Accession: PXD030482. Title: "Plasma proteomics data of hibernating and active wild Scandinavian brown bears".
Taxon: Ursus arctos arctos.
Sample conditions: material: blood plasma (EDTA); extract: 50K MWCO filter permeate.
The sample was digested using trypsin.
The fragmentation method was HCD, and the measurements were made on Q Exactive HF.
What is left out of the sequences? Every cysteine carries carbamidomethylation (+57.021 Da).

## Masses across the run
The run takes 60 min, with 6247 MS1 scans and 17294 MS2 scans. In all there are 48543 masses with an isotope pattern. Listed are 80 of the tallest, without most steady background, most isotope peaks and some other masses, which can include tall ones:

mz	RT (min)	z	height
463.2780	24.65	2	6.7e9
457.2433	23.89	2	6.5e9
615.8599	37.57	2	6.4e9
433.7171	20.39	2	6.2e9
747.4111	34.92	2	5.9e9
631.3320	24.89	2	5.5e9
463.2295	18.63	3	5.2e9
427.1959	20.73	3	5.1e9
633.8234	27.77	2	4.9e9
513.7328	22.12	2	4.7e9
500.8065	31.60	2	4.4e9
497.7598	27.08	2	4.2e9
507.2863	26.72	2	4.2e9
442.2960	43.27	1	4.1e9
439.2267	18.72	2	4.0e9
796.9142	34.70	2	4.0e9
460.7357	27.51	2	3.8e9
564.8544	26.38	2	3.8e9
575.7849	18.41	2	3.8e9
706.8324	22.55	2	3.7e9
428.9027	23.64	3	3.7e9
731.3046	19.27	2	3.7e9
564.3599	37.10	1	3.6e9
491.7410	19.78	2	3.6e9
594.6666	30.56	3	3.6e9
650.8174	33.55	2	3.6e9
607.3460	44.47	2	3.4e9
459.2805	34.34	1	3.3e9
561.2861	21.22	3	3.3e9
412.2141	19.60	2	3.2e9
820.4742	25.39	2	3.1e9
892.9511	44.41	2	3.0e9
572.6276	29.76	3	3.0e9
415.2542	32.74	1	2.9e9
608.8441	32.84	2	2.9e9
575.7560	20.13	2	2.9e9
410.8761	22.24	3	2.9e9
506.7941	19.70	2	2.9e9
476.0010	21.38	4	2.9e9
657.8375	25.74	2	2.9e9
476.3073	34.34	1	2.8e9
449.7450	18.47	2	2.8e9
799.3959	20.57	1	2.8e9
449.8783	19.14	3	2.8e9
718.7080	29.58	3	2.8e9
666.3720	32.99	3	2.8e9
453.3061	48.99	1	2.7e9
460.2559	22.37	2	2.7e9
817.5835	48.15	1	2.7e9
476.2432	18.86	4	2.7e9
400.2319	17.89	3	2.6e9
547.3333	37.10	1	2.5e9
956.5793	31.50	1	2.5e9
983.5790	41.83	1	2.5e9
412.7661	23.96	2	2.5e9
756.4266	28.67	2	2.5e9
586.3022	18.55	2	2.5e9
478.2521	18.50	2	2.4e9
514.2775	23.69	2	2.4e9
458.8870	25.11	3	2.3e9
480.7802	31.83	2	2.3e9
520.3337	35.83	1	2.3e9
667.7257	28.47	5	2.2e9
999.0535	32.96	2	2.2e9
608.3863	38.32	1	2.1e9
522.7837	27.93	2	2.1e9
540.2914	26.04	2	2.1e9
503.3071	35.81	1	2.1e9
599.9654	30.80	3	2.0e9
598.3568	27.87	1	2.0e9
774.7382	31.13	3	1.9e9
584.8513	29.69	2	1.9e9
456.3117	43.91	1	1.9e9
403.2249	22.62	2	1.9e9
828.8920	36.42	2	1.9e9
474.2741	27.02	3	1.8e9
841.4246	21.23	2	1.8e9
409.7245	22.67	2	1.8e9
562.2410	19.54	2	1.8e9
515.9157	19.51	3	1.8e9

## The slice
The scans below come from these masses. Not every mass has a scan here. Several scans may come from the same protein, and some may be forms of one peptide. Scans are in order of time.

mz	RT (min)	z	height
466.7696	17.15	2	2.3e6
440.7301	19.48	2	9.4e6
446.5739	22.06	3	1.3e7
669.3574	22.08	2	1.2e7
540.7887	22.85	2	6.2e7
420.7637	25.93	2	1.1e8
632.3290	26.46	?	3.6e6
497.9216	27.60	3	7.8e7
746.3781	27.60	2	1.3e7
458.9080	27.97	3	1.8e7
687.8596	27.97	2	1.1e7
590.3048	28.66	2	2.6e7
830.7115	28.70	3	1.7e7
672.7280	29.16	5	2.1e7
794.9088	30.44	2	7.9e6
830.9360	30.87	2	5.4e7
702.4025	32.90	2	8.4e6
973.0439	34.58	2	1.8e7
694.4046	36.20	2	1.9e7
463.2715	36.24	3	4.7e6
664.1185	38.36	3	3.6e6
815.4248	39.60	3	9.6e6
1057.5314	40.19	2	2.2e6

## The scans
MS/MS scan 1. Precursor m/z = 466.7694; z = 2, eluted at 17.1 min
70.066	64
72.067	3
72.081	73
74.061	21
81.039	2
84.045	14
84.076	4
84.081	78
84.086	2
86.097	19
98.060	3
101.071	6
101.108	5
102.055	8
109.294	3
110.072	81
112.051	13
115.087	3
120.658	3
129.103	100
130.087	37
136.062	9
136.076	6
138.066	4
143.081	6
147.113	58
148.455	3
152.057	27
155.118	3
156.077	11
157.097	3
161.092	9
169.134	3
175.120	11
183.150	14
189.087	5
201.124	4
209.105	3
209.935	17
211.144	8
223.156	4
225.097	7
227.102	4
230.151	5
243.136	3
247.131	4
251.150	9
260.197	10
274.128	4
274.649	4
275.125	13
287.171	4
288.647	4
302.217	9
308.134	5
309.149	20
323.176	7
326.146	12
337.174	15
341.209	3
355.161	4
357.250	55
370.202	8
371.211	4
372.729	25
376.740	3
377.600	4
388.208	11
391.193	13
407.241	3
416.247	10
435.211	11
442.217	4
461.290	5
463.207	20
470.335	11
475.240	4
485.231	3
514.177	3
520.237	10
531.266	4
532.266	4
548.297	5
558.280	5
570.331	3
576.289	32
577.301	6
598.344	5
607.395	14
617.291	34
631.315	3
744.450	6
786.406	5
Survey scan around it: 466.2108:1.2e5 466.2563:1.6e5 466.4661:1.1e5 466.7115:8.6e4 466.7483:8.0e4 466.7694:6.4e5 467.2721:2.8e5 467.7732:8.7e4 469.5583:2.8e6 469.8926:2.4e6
Suggested sequence: TSHHLPLK, firm
Ion assignments: y1 (147.113), y2 (260.197), y3 (357.250), y4 (470.335), y5 (607.395), y6 (744.450), y6^2+ (372.729), y7^2+ (416.247), b2 (189.087), b3 (326.146), b4 (463.207), b5 (576.289), b5^2+ (288.647), b6^2+ (337.174), y1-H2O (129.103), y1-NH3 (130.087), y7-H2O^2+ (407.241), b3-H2O (308.134), b5-H2O (558.280), a1 (74.061), a2 (161.092), a4 (435.211), a5 (548.297), int(LP-CO) (183.150), int(LP) (211.144), int(HL-CO) (223.156), int(SH) (225.097), int(HH-CO) (247.131), int(HL) (251.150), int(HH) (275.125), int(HHL) (388.208), int(HLPL) (461.290), int(SHHL) (475.240), immonium P (70.066), immonium K-NH3 (84.081), immonium L/I (86.097), immonium K (101.108), immonium H (110.072)

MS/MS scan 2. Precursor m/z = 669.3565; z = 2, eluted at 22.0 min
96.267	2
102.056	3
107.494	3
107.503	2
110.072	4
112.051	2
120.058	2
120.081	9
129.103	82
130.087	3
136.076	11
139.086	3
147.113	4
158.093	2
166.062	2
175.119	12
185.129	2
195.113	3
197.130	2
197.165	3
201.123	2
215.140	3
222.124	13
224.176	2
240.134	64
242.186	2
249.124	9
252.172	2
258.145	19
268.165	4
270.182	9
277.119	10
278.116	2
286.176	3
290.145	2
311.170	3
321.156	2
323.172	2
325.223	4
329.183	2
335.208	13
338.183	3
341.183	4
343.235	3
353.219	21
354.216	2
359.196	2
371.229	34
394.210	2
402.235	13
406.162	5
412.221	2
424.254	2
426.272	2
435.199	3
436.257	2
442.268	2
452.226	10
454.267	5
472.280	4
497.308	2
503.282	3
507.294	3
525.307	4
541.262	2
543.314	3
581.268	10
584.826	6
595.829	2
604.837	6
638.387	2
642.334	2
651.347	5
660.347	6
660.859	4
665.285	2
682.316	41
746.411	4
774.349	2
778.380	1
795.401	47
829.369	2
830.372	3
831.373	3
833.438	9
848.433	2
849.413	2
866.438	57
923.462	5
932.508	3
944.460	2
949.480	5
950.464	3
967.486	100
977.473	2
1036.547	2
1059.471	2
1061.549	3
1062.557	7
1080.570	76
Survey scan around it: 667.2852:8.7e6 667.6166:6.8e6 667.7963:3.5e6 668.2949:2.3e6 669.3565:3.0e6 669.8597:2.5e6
Suggested sequence: EKLTALTENYR, firm
Ion assignments: y1 (175.119), y2 (338.183), y3 (452.226), y4 (581.268), y5 (682.316), y6 (795.401), y7 (866.438), y8 (967.486), y9 (1080.570), y10^2+ (604.837), b2 (258.145), b3 (371.229), b4 (472.280), b5 (543.314), y1-NH3 (158.093), y2-NH3 (321.156), y3-NH3 (435.199), y5-NH3 (665.285), y6-NH3 (778.380), y7-H2O (848.433), y7-NH3 (849.413), y8-H2O (949.480), y8-NH3 (950.464), y9-H2O (1062.557), y10-H2O^2+ (595.829), b2-H2O (240.134), b3-H2O (353.219), b4-H2O (454.267), b5-H2O (525.307), b6-H2O (638.387), a1 (102.056), a3 (343.235), precursor-H2O^2+ (660.347), int(AL) (185.129), int(LT-H2O) (197.130), int(LT) (215.140), int(KL) (242.186), int(LTA-H2O) (268.165), int(NY) (278.116), int(LTA) (286.176), immonium Y (136.076)
Probable co-eluting peptide: FEEVSGSVTPGTK/2 at m/z 669.33, with y1 (147.113), b2 (277.119), y4 (402.235), b3 (406.162), y5 (503.282), y9 (833.438), y10 (932.508), y11 (1061.549)

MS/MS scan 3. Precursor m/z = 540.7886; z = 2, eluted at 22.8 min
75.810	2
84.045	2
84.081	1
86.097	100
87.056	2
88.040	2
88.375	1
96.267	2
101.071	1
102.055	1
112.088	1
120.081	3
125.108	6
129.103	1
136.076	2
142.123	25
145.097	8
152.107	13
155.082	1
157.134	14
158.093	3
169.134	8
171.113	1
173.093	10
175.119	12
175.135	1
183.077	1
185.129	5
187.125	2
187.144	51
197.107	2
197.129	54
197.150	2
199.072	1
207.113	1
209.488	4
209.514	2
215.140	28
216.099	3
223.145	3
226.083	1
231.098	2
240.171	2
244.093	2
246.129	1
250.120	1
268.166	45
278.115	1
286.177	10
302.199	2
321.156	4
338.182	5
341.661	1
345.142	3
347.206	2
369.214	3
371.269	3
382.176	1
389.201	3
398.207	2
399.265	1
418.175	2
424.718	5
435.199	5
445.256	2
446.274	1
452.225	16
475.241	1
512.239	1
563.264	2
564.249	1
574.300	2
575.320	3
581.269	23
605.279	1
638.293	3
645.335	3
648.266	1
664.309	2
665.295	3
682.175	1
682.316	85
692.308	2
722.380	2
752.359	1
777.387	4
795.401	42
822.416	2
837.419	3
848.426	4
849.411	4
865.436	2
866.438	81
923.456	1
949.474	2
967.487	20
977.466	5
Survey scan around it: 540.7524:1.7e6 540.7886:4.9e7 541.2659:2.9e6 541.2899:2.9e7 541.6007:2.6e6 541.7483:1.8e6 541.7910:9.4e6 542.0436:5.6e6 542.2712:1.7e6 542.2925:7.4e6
Compared with scan 2, this peptide measures about 257.14 Da lighter. Shared peaks include scan 2's y1, y2, y3, y4, y5, y6, y7 and y8. Shifted by that mass: that scan's b4 to 215.140 (b2 here), b5 to 286.177 (b3 here).
Suggested sequence: LTALTENYR, firm
Ion assignments: y1 (175.119), y2 (338.182), y3 (452.225), y4 (581.269), y5 (682.316), y5^2+ (341.661), y6 (795.401), y6^2+ (398.207), y7 (866.438), y8 (967.487), b2 (215.140), b3 (286.177), b4 (399.265), y1-NH3 (158.093), y2-NH3 (321.156), y3-NH3 (435.199), y5-H2O (664.309), y5-NH3 (665.295), y6-H2O (777.387), y6-H2O^2+ (389.201), y7-H2O (848.426), y7-NH3 (849.411), y7-H2O^2+ (424.718), y8-H2O (949.474), y8-H2O^2+ (475.241), b2-H2O (197.129), b3-H2O (268.166), a2 (187.144), int(TA-CO) (145.097), int(TA-H2O) (155.082), int(AL-CO) (157.134), int(TA) (173.093), int(AL) (185.129), int(EN-CO) (216.099), int(EN-H2O) (226.083), int(TE) (231.098), int(EN) (244.093), int(NY-CO) (250.120), int(NY) (278.115), int(TEN) (345.142), immonium E-H2O (84.045), immonium L/I (86.097), immonium N (87.056), immonium E (102.055), immonium R-NH3 (112.088), immonium Y (136.076)

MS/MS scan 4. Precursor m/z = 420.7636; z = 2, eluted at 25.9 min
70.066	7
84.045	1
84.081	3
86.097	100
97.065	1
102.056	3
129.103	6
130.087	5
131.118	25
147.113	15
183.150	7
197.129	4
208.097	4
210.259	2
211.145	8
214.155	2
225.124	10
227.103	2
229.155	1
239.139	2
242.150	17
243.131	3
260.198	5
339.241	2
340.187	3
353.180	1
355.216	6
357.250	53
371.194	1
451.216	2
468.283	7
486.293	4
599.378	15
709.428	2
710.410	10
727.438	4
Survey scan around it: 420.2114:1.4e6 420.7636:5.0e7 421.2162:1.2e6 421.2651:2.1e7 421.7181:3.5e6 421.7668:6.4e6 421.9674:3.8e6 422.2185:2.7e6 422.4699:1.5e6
Suggested sequence: LQLEPLK, firm
Ion assignments: y1 (147.113), y2 (260.198), y3 (357.250), y4 (486.293), y5 (599.378), y6 (727.438), b2 (242.150), y1-H2O (129.103), y1-NH3 (130.087), y3-H2O (339.241), y4-H2O (468.283), y6-H2O (709.428), y6-NH3 (710.410), y6-H2O^2+ (355.216), b2-NH3 (225.124), a2 (214.155), int(PL-CO) (183.150), int(PL) (211.145), int(EP) (227.103), int(LEP) (340.187), int(QLE-H2O) (353.180), int(QLE) (371.194), immonium P (70.066), immonium E-H2O (84.045), immonium K-NH3 (84.081), immonium L/I (86.097), immonium E (102.056)

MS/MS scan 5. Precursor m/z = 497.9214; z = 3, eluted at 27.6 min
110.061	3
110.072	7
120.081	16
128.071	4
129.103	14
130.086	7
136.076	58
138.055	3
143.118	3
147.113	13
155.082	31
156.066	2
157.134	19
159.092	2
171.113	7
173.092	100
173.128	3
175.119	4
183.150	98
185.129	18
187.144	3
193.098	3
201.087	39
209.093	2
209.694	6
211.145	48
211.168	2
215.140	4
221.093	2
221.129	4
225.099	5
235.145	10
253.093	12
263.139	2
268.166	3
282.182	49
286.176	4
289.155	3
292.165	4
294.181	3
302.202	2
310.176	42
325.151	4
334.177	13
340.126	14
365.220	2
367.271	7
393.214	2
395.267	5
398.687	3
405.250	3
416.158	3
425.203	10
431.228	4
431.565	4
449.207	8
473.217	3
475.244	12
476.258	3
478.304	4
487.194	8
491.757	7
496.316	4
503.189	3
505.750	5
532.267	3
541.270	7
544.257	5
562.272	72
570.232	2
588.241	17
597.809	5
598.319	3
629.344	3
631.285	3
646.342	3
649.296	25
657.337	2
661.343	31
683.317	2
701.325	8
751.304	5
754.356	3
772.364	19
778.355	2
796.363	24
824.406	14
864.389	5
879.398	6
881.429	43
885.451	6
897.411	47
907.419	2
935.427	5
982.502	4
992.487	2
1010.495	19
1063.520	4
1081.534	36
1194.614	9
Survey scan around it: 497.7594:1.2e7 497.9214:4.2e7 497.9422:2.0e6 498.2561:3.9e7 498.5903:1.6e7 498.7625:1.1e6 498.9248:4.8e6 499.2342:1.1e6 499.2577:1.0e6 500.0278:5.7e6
Suggested sequence: AEPLALTFSHDYK, firm
Ion assignments: y1 (147.113), y2 (310.176), y3 (425.203), y5 (649.296), y5^2+ (325.151), y6 (796.363), y6^2+ (398.687), y7 (897.411), y7^2+ (449.207), y8 (1010.495), y8^2+ (505.750), y9 (1081.534), y9^2+ (541.270), y10 (1194.614), y10^2+ (597.809), y11^2+ (646.342), y11^3+ (431.228), b2 (201.087), y1-H2O (129.103), y1-NH3 (130.086), y2-H2O (292.165), y4-H2O (544.257), y5-H2O (631.285), y6-H2O (778.355), y7-H2O (879.398), y8-H2O (992.487), y9-H2O (1063.520), y9-H2O^2+ (532.267), b4-H2O (393.214), a2 (173.092), int(LA-CO) (157.134), int(PL-CO) (183.150), int(LA) (185.129), int(LT-CO) (187.144), int(PL) (211.145), int(LT) (215.140), int(SH) (225.099), int(HD) (253.093), int(ALT-H2O) (268.166), int(PLA) (282.182), int(ALT) (286.176), int(SHD) (340.126), int(PLAL) (395.267), int(HDY) (416.158), int(TFSH) (473.217), int(FSHD) (487.194), int(PLALT) (496.316), int(SHDY) (503.189), immonium H (110.072), immonium F (120.081), immonium Y (136.076), y11^3+ isotope (431.565)
Probable co-eluting peptide: IGYVSGWGR/2 at m/z 497.76, with b2 (171.113), y1 (175.119), b3 (334.177), y4 (475.244), y5 (562.272), y6 (661.343), y7 (824.406), y8 (881.429)

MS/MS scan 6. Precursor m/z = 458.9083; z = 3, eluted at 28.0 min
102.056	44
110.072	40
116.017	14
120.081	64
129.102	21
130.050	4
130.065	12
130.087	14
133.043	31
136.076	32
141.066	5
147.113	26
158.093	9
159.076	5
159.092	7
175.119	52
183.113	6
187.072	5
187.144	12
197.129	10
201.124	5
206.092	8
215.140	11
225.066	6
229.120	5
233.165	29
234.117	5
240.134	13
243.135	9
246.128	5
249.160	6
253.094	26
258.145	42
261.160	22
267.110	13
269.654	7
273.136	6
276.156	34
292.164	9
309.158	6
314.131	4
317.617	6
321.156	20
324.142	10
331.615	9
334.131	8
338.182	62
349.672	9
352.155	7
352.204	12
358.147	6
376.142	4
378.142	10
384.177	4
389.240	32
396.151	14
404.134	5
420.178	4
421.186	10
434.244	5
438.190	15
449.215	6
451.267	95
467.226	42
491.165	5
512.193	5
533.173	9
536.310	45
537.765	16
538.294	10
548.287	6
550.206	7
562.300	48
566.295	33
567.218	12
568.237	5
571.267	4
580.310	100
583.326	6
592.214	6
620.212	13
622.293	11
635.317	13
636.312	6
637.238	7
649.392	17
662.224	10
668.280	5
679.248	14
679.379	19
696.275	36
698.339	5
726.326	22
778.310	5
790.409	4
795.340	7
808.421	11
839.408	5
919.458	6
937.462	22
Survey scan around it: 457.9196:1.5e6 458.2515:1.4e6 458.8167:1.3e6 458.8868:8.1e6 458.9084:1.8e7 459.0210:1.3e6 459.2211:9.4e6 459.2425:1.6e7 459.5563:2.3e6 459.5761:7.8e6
Suggested sequence: TIHDVCLFIEK, firm
Ion assignments: y1 (147.113), y2 (276.156), y3 (389.240), y4 (536.310), y5 (649.392), b2 (215.140), b4 (467.226), b4^2+ (234.117), b5 (566.295), b6 (726.326), b7 (839.408), y1-H2O (129.102), y1-NH3 (130.087), y2-H2O (258.145), b2-H2O (197.129), b4-H2O (449.215), b5-H2O (548.287), a2 (187.144), int(HDVC) (512.193), immonium E (102.056), immonium H (110.072), immonium F (120.081), immonium C(cam) (133.043)
Probable co-eluting peptide: NWHEEVELYR/3 at m/z 458.89, with y1 (175.119), y2 (338.182), b3 (438.190), y3 (451.267), y4 (580.310), y5 (679.379), b5 (696.275), b6 (795.340), y6 (808.421), y7 (937.462)

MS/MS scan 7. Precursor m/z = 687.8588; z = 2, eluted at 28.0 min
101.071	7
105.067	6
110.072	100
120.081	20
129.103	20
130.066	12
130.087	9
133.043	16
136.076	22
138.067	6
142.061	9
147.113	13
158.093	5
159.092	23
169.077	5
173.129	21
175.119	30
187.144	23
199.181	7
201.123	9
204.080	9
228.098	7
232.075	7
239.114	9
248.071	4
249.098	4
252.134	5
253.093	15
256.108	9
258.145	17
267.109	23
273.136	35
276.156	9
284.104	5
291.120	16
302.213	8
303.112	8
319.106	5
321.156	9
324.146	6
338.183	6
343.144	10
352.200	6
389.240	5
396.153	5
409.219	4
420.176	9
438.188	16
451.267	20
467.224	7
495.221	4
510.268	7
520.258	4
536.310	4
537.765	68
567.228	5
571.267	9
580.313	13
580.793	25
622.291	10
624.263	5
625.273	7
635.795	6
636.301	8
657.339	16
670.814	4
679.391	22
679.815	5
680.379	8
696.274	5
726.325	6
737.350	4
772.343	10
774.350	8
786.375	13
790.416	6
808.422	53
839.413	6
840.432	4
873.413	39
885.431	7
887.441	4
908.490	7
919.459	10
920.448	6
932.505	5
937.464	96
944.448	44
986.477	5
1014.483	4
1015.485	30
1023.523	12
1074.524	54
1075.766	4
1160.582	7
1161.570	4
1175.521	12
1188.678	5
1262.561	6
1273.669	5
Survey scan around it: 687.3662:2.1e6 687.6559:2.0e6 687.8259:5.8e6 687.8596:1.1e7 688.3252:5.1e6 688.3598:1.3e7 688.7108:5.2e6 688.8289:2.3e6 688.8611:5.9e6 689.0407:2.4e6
The same neutral mass as scan 6, in a different charge state and at about the same time. Shared peaks include that scan's b4, b6, b7, y1, y2, y3 and y4.
Suggested sequence: TIHDVCLFIEK, firm
Ion assignments: y1 (147.113), y2 (276.156), y3 (389.240), y4 (536.310), y7 (908.490), y8 (1023.523), y9 (1160.582), y9^2+ (580.793), y10 (1273.669), b3 (352.200), b4 (467.224), b6 (726.325), b7 (839.413), b8 (986.477), y1-H2O (129.103), y1-NH3 (130.087), y2-H2O (258.145), a2 (187.144), int(VCLF) (520.258), immonium H (110.072), immonium F (120.081), immonium C(cam) (133.043)
Probable co-eluting peptide: NWHEEVELYR/2 at m/z 687.83, with y1 (175.119), y2 (338.183), b3 (438.188), y3 (451.267), b4 (567.228), y4 (580.313), b5 (696.274), y6 (808.422), y7 (937.464), y8 (1074.524)

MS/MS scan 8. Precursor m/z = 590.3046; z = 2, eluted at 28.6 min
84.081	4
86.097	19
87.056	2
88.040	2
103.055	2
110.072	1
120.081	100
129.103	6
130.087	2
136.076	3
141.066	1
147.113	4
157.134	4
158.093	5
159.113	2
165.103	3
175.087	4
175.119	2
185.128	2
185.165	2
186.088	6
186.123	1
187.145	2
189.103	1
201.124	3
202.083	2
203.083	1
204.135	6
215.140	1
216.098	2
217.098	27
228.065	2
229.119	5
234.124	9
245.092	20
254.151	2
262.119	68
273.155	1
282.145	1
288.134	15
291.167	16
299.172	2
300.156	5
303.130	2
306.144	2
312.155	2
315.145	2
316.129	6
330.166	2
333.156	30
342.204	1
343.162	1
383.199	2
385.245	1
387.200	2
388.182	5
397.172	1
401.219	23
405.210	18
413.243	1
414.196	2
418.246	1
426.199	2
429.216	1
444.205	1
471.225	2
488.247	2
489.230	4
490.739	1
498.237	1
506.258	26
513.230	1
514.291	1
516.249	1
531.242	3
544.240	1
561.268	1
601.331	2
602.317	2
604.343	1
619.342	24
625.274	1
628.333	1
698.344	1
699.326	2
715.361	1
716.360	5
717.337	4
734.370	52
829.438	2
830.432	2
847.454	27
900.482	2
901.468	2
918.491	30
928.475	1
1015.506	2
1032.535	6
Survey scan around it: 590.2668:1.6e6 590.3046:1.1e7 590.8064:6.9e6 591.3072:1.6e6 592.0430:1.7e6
Suggested sequence: FNALDLTNSGK, firm
Ion assignments: y1 (147.113), y2 (204.135), y3 (291.167), y4 (405.210), y5 (506.258), y6 (619.342), y7 (734.370), y8 (847.454), y9 (918.491), y10 (1032.535), b2 (262.119), b3 (333.156), b5 (561.268), y1-H2O (129.103), y1-NH3 (130.087), y2-H2O (186.123), y3-H2O (273.155), y4-H2O (387.200), y4-NH3 (388.182), y5-H2O (488.247), y5-NH3 (489.230), y6-H2O (601.331), y6-NH3 (602.317), y7-H2O (716.360), y7-NH3 (717.337), y8-H2O (829.438), y8-NH3 (830.432), y9-H2O (900.482), y9-NH3 (901.468), y10-NH3 (1015.506), b2-NH3 (245.092), b3-H2O (315.145), b3-NH3 (316.129), b4-NH3 (429.216), b5-NH3 (544.240), a2 (234.124), int(AL-CO) (157.134), int(NA-CO) (158.093), int(AL) (185.128), int(NA) (186.088), int(LT-CO) (187.145), int(LD-CO) (201.124), int(NS) (202.083), int(LT) (215.140), int(TN) (216.098), int(LD) (229.119), int(NAL) (299.172), int(ALD) (300.156), int(TNS) (303.130), int(DLT-H2O) (312.155), int(DLT) (330.166), int(LDL) (342.204), int(ALDL) (413.243), int(NALD) (414.196), immonium K-NH3 (84.081), immonium L/I (86.097), immonium N (87.056), immonium D (88.040), immonium F (120.081)

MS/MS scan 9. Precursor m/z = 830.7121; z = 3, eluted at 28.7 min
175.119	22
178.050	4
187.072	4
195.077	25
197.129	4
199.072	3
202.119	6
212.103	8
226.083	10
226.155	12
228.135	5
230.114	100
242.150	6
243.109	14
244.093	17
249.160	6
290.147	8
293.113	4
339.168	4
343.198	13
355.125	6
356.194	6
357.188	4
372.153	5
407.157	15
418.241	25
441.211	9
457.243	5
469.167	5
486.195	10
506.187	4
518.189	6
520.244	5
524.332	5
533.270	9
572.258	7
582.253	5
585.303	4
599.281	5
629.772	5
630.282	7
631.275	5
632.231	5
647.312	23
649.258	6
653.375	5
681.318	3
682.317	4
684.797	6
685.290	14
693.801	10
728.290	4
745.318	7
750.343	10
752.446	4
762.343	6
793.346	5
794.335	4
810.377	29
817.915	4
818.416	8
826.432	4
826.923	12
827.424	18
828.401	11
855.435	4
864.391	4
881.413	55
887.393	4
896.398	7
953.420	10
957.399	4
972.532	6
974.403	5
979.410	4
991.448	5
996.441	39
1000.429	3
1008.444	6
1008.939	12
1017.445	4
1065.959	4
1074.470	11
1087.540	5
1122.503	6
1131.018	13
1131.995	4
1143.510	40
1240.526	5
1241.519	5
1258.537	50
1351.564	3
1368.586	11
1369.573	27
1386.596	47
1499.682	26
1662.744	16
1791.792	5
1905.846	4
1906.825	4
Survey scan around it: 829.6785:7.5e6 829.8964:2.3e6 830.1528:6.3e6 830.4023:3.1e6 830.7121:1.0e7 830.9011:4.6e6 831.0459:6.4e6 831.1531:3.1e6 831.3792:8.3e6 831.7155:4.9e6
Suggested sequence: TQLNQNEYIQDFDAYNDKDR, firm
Ion assignments: y1 (175.119), y2 (290.147), y3 (418.241), y4 (533.270), y5 (647.312), y6 (810.377), y7 (881.413), y7^2+ (441.211), y8 (996.441), y9 (1143.510), y9^2+ (572.258), y10 (1258.537), y10^2+ (629.772), y11 (1386.596), y11^2+ (693.801), y12 (1499.682), y12^2+ (750.343), y13 (1662.744), y14 (1791.792), y14^2+ (896.398), y15 (1905.846), y15^2+ (953.420), y16^2+ (1017.445), y17^2+ (1074.470), y18^2+ (1131.018), b2 (230.114), b3 (343.198), b4 (457.243), b5 (585.303), b8 (991.448), y5-NH3 (630.282), y6-NH3 (793.346), y7-NH3 (864.391), y8-NH3 (979.410), y10-H2O (1240.526), y10-NH3 (1241.519), y11-H2O (1368.586), y11-NH3 (1369.573), y11-H2O^2+ (684.797), y11-NH3^2+ (685.290), y14-H2O^2+ (887.393), y16-H2O^2+ (1008.444), y16-NH3^2+ (1008.939), y17-NH3^2+ (1065.959), y18-NH3^2+ (1122.503), b2-H2O (212.103), b6-NH3 (682.317), a2 (202.119), int(DA) (187.072), int(NE-H2O) (226.083), int(LN) (228.135), int(QL) (242.150), int(NQ) (243.109), int(NE) (244.093), int(EY) (293.113), int(QLN) (356.194), int(QNE) (372.153), int(NEY) (407.157), int(NQNE) (486.195), int(QDFD) (506.187), int(NEYI) (520.244)

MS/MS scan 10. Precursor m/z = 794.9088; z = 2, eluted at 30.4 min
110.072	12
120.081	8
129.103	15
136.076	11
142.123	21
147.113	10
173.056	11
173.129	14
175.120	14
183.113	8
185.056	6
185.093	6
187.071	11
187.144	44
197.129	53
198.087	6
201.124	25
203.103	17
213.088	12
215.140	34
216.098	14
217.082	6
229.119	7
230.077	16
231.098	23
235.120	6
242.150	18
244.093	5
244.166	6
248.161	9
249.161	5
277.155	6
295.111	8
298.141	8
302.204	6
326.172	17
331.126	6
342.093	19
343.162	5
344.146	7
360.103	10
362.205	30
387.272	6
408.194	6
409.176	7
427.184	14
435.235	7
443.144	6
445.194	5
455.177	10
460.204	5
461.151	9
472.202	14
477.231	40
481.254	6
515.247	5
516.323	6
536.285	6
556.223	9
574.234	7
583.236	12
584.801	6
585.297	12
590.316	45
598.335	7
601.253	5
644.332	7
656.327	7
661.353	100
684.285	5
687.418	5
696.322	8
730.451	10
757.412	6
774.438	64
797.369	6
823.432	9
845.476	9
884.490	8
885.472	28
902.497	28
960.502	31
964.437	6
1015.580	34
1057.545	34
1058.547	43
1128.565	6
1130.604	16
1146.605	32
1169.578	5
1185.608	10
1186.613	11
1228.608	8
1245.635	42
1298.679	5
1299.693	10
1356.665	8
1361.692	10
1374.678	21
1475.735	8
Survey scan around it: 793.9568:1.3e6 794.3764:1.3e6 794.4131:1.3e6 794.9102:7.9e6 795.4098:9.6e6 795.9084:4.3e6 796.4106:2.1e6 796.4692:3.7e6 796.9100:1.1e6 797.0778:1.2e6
Suggested sequence: ITEN[Deamidated]DLQIALDNTK, firm
Ion assignments: y1 (147.113), y2 (248.161), y3 (362.205), y4 (477.231), y5 (590.316), y6 (661.353), y7 (774.438), y8 (902.497), y9 (1015.580), y10 (1130.604), y11 (1245.635), y12 (1374.678), y13 (1475.735), b2 (215.140), b5 (574.234), y1-H2O (129.103), y4-NH3 (460.204), y6-NH3 (644.332), y7-NH3 (757.412), y8-H2O (884.490), y8-NH3 (885.472), y11-NH3 (1228.608), y12-H2O (1356.665), b2-H2O (197.129), b3-H2O (326.172), b5-H2O (556.223), b7-H2O (797.369), a2 (187.144), int(NT-H2O) (198.087), int(DL-CO) (201.124), int(TE-CO) (203.103), int(TE-H2O) (213.088), int(NT) (216.098), int(DL) (229.119), int(DN) (230.077), int(TE) (231.098), int(LQ) (242.150), int(DNT) (331.126), int(EN[Deamidated]D-H2O) (342.093), int(LDN) (343.162), int(N[Deamidated]DL) (344.146), int(EN[Deamidated]D) (360.103), int(TEN[Deamidated]D) (461.151), int(N[Deamidated]DLQ) (472.202)

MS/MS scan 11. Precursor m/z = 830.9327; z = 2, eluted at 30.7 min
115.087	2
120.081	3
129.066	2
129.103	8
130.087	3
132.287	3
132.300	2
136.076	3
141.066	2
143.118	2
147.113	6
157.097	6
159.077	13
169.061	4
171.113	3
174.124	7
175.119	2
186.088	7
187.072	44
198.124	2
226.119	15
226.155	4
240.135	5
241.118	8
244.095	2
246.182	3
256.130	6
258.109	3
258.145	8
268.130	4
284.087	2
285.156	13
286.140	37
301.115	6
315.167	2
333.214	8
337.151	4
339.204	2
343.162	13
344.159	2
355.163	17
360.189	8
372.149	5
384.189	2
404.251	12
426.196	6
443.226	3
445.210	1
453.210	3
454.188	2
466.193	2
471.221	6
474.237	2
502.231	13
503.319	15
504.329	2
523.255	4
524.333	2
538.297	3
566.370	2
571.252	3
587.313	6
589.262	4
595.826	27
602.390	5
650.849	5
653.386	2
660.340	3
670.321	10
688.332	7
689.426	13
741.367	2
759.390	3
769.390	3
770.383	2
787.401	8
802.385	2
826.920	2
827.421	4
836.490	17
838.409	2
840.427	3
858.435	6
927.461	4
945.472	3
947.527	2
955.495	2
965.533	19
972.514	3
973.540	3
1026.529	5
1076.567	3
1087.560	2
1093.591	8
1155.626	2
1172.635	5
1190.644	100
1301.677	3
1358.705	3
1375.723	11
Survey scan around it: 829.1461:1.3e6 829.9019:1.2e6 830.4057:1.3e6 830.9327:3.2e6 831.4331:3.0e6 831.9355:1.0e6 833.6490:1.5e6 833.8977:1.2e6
Suggested sequence: DAVGQPQEFSVVASVK, firm
Ion assignments: y1 (147.113), y2 (246.182), y3 (333.214), y4 (404.251), y5 (503.319), y6 (602.390), y7 (689.426), y8 (836.490), y9 (965.533), y10 (1093.591), y11 (1190.644), y11^2+ (595.826), y13 (1375.723), b2 (187.072), b3 (286.140), b4 (343.162), b5 (471.221), y1-H2O (129.103), y1-NH3 (130.087), y9-H2O (947.527), y10-NH3 (1076.567), y10-H2O^2+ (538.297), y11-H2O (1172.635), y11-NH3^2+ (587.313), y12-NH3 (1301.677), y12-H2O^2+ (650.849), y13-NH3 (1358.705), b2-H2O (169.061), b3-H2O (268.130), b5-H2O (453.210), a2 (159.077), a3 (258.145), a4 (315.167), a5 (443.226), int(AV-CO) (143.118), int(VG) (157.097), int(AV) (171.113), int(GQ) (186.088), int(QP-CO) (198.124), int(QP) (226.119), int(QE) (258.109), int(VGQ) (285.156), int(PQE-H2O) (337.151), int(PQE) (355.163), int(PQEF) (502.231), int(PQEFS) (589.262), int(PQEFSV) (688.332), immonium F (120.081)

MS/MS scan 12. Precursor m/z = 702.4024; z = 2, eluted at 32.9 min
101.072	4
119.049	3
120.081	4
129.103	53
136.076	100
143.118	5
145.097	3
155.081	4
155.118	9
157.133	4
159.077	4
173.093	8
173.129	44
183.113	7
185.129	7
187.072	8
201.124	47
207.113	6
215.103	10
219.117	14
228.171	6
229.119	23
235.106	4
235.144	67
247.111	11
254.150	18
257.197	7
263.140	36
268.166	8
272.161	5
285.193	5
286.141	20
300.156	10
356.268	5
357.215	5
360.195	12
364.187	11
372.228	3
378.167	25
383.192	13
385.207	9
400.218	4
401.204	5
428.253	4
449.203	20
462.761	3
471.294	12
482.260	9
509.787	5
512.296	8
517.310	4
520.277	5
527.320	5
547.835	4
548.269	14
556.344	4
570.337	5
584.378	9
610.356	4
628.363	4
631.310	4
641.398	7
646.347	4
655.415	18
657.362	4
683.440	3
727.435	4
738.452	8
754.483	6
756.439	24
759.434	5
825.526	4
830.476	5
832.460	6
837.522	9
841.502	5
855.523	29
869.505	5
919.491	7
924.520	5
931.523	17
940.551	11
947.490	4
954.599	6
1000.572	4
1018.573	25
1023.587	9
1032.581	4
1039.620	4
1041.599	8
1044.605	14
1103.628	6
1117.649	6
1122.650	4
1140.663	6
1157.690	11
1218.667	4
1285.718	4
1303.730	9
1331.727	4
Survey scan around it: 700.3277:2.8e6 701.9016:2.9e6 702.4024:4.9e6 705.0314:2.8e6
Suggested sequence: M[Oxidation]VIITALETIQR, good
Ion assignments: y4 (517.310), y5 (646.347), y6 (759.434), y7 (830.476), y8 (931.523), y9 (1044.605), y10 (1157.690), b2 (247.111), b3 (360.195), y10-NH3 (1140.663), y10-H2O^2+ (570.337), b2-CH4SO (183.113), a2 (219.117), immonium Q (101.072)

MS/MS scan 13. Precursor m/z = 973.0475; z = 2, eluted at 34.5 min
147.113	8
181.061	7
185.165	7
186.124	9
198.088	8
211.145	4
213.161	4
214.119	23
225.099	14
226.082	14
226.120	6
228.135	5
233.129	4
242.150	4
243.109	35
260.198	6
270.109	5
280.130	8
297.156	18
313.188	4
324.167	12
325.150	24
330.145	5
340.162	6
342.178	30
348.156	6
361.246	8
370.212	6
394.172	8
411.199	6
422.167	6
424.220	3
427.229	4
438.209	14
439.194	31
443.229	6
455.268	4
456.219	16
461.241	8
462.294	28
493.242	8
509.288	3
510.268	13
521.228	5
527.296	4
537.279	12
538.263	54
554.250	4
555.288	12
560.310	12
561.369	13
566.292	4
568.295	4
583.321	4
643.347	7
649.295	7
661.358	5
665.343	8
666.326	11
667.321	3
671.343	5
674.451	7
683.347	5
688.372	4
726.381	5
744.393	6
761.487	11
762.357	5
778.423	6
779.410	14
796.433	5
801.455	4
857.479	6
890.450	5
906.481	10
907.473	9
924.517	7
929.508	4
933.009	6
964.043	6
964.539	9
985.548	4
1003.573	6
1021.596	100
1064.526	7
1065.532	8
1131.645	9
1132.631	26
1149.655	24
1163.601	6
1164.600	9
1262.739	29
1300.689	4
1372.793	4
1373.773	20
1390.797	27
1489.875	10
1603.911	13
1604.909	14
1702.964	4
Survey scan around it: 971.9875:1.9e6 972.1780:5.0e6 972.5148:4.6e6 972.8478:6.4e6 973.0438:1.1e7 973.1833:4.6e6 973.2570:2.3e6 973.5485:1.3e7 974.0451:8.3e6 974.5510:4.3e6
Suggested sequence: QNVNVQLQPYSLVTTLK, firm
Ion assignments: y1 (147.113), y2 (260.198), y3 (361.246), y4 (462.294), y6 (674.451), y9 (1021.596), y10 (1149.655), y11 (1262.739), y12 (1390.797), y13 (1489.875), y14 (1603.911), y15 (1702.964), b2 (243.109), b3 (342.178), b4 (456.219), b5 (555.288), b6 (683.347), b7 (796.433), y10-H2O (1131.645), y10-NH3 (1132.631), y12-H2O (1372.793), y12-NH3 (1373.773), b2-H2O (225.099), b2-NH3 (226.082), b3-H2O (324.167), b3-NH3 (325.150), b4-H2O (438.209), b4-NH3 (439.194), b5-H2O (537.279), b5-NH3 (538.263), b6-H2O (665.343), b6-NH3 (666.326), b7-H2O (778.423), b7-NH3 (779.410), b8-H2O (906.481), b8-NH3 (907.473), a5 (527.296), precursor-H2O^2+ (964.043), precursor-NH3^2+ (964.539), int(LV-CO) (185.165), int(NV-CO) (186.124), int(LV) (213.161), int(NV) (214.119), int(QP) (226.120), int(VQ) (228.135), int(QL) (242.150), int(VNV) (313.188), int(PYS-H2O) (330.145), int(PYS) (348.156), int(QLQ) (370.212), int(NVNV) (427.229), int(PYSL) (461.241), int(PYSLV) (560.310), int(PYSLVT) (661.358), y14 isotope (1604.909)

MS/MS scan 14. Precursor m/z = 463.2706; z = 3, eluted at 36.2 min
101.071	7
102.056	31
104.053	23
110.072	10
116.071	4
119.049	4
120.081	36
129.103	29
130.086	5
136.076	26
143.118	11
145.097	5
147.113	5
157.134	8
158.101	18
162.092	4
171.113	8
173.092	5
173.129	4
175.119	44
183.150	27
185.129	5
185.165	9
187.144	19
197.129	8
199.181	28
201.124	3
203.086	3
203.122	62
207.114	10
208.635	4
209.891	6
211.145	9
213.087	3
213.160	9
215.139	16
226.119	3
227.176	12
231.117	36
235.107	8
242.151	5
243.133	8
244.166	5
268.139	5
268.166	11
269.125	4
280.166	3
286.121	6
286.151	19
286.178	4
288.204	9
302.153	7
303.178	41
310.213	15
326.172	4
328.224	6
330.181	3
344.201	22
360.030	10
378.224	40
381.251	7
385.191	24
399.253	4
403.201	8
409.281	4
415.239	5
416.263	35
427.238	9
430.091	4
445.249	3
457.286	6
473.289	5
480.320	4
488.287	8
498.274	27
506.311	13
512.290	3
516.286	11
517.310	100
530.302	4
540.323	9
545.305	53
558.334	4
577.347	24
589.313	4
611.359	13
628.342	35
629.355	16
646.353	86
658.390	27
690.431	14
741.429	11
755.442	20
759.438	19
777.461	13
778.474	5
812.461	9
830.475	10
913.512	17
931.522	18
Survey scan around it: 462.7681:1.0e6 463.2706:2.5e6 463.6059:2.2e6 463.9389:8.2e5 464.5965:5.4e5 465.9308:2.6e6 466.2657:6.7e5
Compared with scan 12, the neutral mass is about 16.00 Da lighter. Shared peaks include that scan's y4, y5, y6, y7 and y8. Moved by the same mass: scan 12's b2 to 231.117, b3 to 344.201.
Suggested sequence: MVIITALETIQR, firm
Ion assignments: y1 (175.119), y2 (303.178), y3 (416.263), y3^2+ (208.635), y4 (517.310), y5 (646.353), y6 (759.438), y7 (830.475), y8 (931.522), b2 (231.117), b3 (344.201), b4 (457.286), b5 (558.334), y2-NH3 (286.151), y5-H2O (628.342), y6-H2O (741.429), y7-H2O (812.461), y8-H2O (913.512), b5-H2O (540.323), b6-H2O (611.359), a2 (203.122), int(TA-CO) (145.097), int(AL-CO) (157.134), int(TA) (173.092), int(AL) (185.129), int(VI-CO) (185.165), int(IT-CO) (187.144), int(IT-H2O) (197.129), int(II-CO) (199.181), int(VI) (213.160), int(IT) (215.139), int(II) (227.176), int(IQ) (242.151), int(LE) (243.133), int(ITA-H2O) (268.166), int(ITA) (286.178), int(IIT-H2O) (310.213), int(IIT) (328.224), immonium Q (101.071), immonium E (102.056), immonium M (104.053)

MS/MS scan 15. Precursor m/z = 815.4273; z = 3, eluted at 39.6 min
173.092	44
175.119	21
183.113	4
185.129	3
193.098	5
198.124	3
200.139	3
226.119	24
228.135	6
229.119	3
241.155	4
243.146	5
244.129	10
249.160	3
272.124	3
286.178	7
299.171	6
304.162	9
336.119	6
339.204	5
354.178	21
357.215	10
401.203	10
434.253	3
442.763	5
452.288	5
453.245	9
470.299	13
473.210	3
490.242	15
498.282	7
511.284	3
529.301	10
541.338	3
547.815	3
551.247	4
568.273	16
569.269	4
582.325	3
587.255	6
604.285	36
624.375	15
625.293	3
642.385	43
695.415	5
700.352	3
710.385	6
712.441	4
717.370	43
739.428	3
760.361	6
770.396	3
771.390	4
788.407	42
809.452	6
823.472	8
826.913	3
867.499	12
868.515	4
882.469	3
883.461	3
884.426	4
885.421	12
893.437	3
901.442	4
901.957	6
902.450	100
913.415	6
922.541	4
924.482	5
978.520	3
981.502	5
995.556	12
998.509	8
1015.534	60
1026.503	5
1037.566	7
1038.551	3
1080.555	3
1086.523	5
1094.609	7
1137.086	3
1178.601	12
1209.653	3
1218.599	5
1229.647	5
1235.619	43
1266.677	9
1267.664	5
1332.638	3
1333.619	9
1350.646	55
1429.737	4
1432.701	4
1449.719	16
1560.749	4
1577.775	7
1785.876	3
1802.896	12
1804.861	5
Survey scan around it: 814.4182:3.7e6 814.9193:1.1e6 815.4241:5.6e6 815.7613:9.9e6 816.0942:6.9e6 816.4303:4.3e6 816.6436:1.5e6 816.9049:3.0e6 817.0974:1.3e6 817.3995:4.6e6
Suggested sequence: TALDKLPQQVDGYLNALNWER, firm
Ion assignments: y1 (175.119), y2 (304.162), y3 (490.242), y4 (604.285), y5 (717.370), y6 (788.407), y7 (902.450), y8 (1015.534), y9 (1178.601), y10 (1235.619), y11 (1350.646), y12 (1449.719), y13 (1577.775), y15 (1802.896), b2 (173.092), b3 (286.178), b4 (401.203), b5 (529.301), b6 (642.385), b8 (867.499), b8^2+ (434.253), b9 (995.556), b9^2+ (498.282), b10^2+ (547.815), b11 (1209.653), b12 (1266.677), b13 (1429.737), y3-NH3 (473.210), y4-NH3 (587.255), y6-H2O (770.396), y7-NH3 (885.421), y8-NH3 (998.509), y10-NH3 (1218.599), y11-H2O (1332.638), y11-NH3 (1333.619), y12-NH3 (1432.701), y13-NH3 (1560.749), y15-NH3 (1785.876), y15-NH3^2+ (893.437), b5-H2O (511.284), b6-H2O (624.375), b9-NH3 (978.520), int(AL) (185.129), int(PQ-CO) (198.124), int(QV-CO) (200.139), int(PQ) (226.119), int(QV) (228.135), int(LD) (229.119), int(DK) (244.129), int(VDG) (272.124), int(LNA) (299.171), int(DGY) (336.119), int(LPQ) (339.204), int(PQQ) (354.178), int(LDK) (357.215), int(PQQV) (453.245), int(LDKL) (470.299), int(PQQVD) (568.273), int(PQQVDG) (625.293)

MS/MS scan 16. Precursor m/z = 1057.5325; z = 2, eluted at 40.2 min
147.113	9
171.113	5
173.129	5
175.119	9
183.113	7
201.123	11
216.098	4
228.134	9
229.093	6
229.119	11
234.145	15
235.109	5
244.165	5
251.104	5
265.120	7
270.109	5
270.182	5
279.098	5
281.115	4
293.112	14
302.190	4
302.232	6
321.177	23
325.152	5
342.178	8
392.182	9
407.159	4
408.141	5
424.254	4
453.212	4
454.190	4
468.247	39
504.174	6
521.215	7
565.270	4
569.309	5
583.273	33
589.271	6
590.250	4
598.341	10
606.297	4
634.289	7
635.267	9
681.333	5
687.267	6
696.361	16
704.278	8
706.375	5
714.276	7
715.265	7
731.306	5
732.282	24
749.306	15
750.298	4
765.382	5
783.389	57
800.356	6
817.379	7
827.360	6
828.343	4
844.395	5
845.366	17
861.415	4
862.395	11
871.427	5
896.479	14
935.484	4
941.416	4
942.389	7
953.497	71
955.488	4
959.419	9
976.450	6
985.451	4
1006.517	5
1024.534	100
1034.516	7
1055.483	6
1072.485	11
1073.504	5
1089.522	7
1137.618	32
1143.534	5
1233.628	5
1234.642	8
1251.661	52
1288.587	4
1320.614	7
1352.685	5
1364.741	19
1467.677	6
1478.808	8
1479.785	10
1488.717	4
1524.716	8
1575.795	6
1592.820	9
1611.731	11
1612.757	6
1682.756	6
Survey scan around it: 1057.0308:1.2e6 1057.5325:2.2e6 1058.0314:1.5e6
Suggested sequence: LDYENNLNIAGLSLDFSSK with an M+1 precursor, firm
Ion assignments: y1 (147.113), y2 (234.145), y3 (321.177), y4 (468.247), y5 (583.273), y6 (696.361), y7 (783.389), y8 (896.479), y9 (953.497), y10 (1024.534), y11 (1137.618), y11^2+ (569.309), y12 (1251.661), y13 (1364.741), y15 (1592.820), b2 (229.119), b3 (392.182), b5 (635.267), b6 (749.306), b7 (862.395), b9 (1089.522), y7-H2O (765.382), y9-H2O (935.484), y10-H2O (1006.517), y12-NH3 (1234.642), y15-NH3 (1575.795), b6-H2O (731.306), b6-NH3 (732.282), b7-NH3 (845.366), b8-NH3 (959.419), b10-NH3 (1143.534), a2 (201.123), int(GL) (171.113), int(NL) (228.134), int(NN) (229.093), int(FS) (235.109), int(DY-CO) (251.104), int(YE-CO) (265.120), int(DY) (279.098), int(YE) (293.112), int(NNL) (342.178), int(YEN) (407.159), int(DYE) (408.141)

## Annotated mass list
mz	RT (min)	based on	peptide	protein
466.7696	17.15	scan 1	TSHHLPLK	APOB
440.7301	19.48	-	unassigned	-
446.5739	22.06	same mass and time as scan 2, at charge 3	EKLTALTENYR	APOB
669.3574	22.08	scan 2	EKLTALTENYR	APOB
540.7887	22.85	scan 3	LTALTENYR	APOB
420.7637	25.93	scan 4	LQLEPLK	APOB
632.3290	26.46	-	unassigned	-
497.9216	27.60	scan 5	AEPLALTFSHDYK	APOB
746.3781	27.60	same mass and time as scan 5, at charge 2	AEPLALTFSHDYK	APOB
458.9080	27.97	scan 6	TIHDVCLFIEK	APOB
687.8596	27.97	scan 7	TIHDVCLFIEK	APOB
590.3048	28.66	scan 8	FNALDLTNSGK	APOB
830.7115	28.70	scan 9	TQLNQNEYIQDFDAYNDKDR	APOB
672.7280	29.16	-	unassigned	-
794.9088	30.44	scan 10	ITEN[Deamidated]DLQIALDNTK	APOB
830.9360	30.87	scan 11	DAVGQPQEFSVVASVK	APOB
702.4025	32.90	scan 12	M[Oxidation]VIITALETIQR	APOB
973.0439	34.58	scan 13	QNVNVQLQPYSLVTTLK	APOB
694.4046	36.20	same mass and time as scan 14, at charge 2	MVIITALETIQR	APOB
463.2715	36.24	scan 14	MVIITALETIQR	APOB
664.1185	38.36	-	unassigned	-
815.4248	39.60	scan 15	TALDKLPQQVDGYLNALNWER	APOB
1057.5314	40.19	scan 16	LDYENNLNIAGLSLDFSSK with an M+1 precursor	APOB

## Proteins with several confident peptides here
- Scans 1, 2, 3, 4, 5, 6, 7, 8, 9, 10, 11, 12, 13, 14, 15 and 16: 14 peptides of Apolipoprotein B-100 (APOB, A0A8M1F8I6, Ursus maritimus). These scans cover residues 1745-1763, 1776-1792, 1797-1814, 1929-1941, 1944-1951, 1979-1998, 2038-2053, 2080-2091, 2107-2127, 2134-2158 and 2219-2229 of its 4441 residues.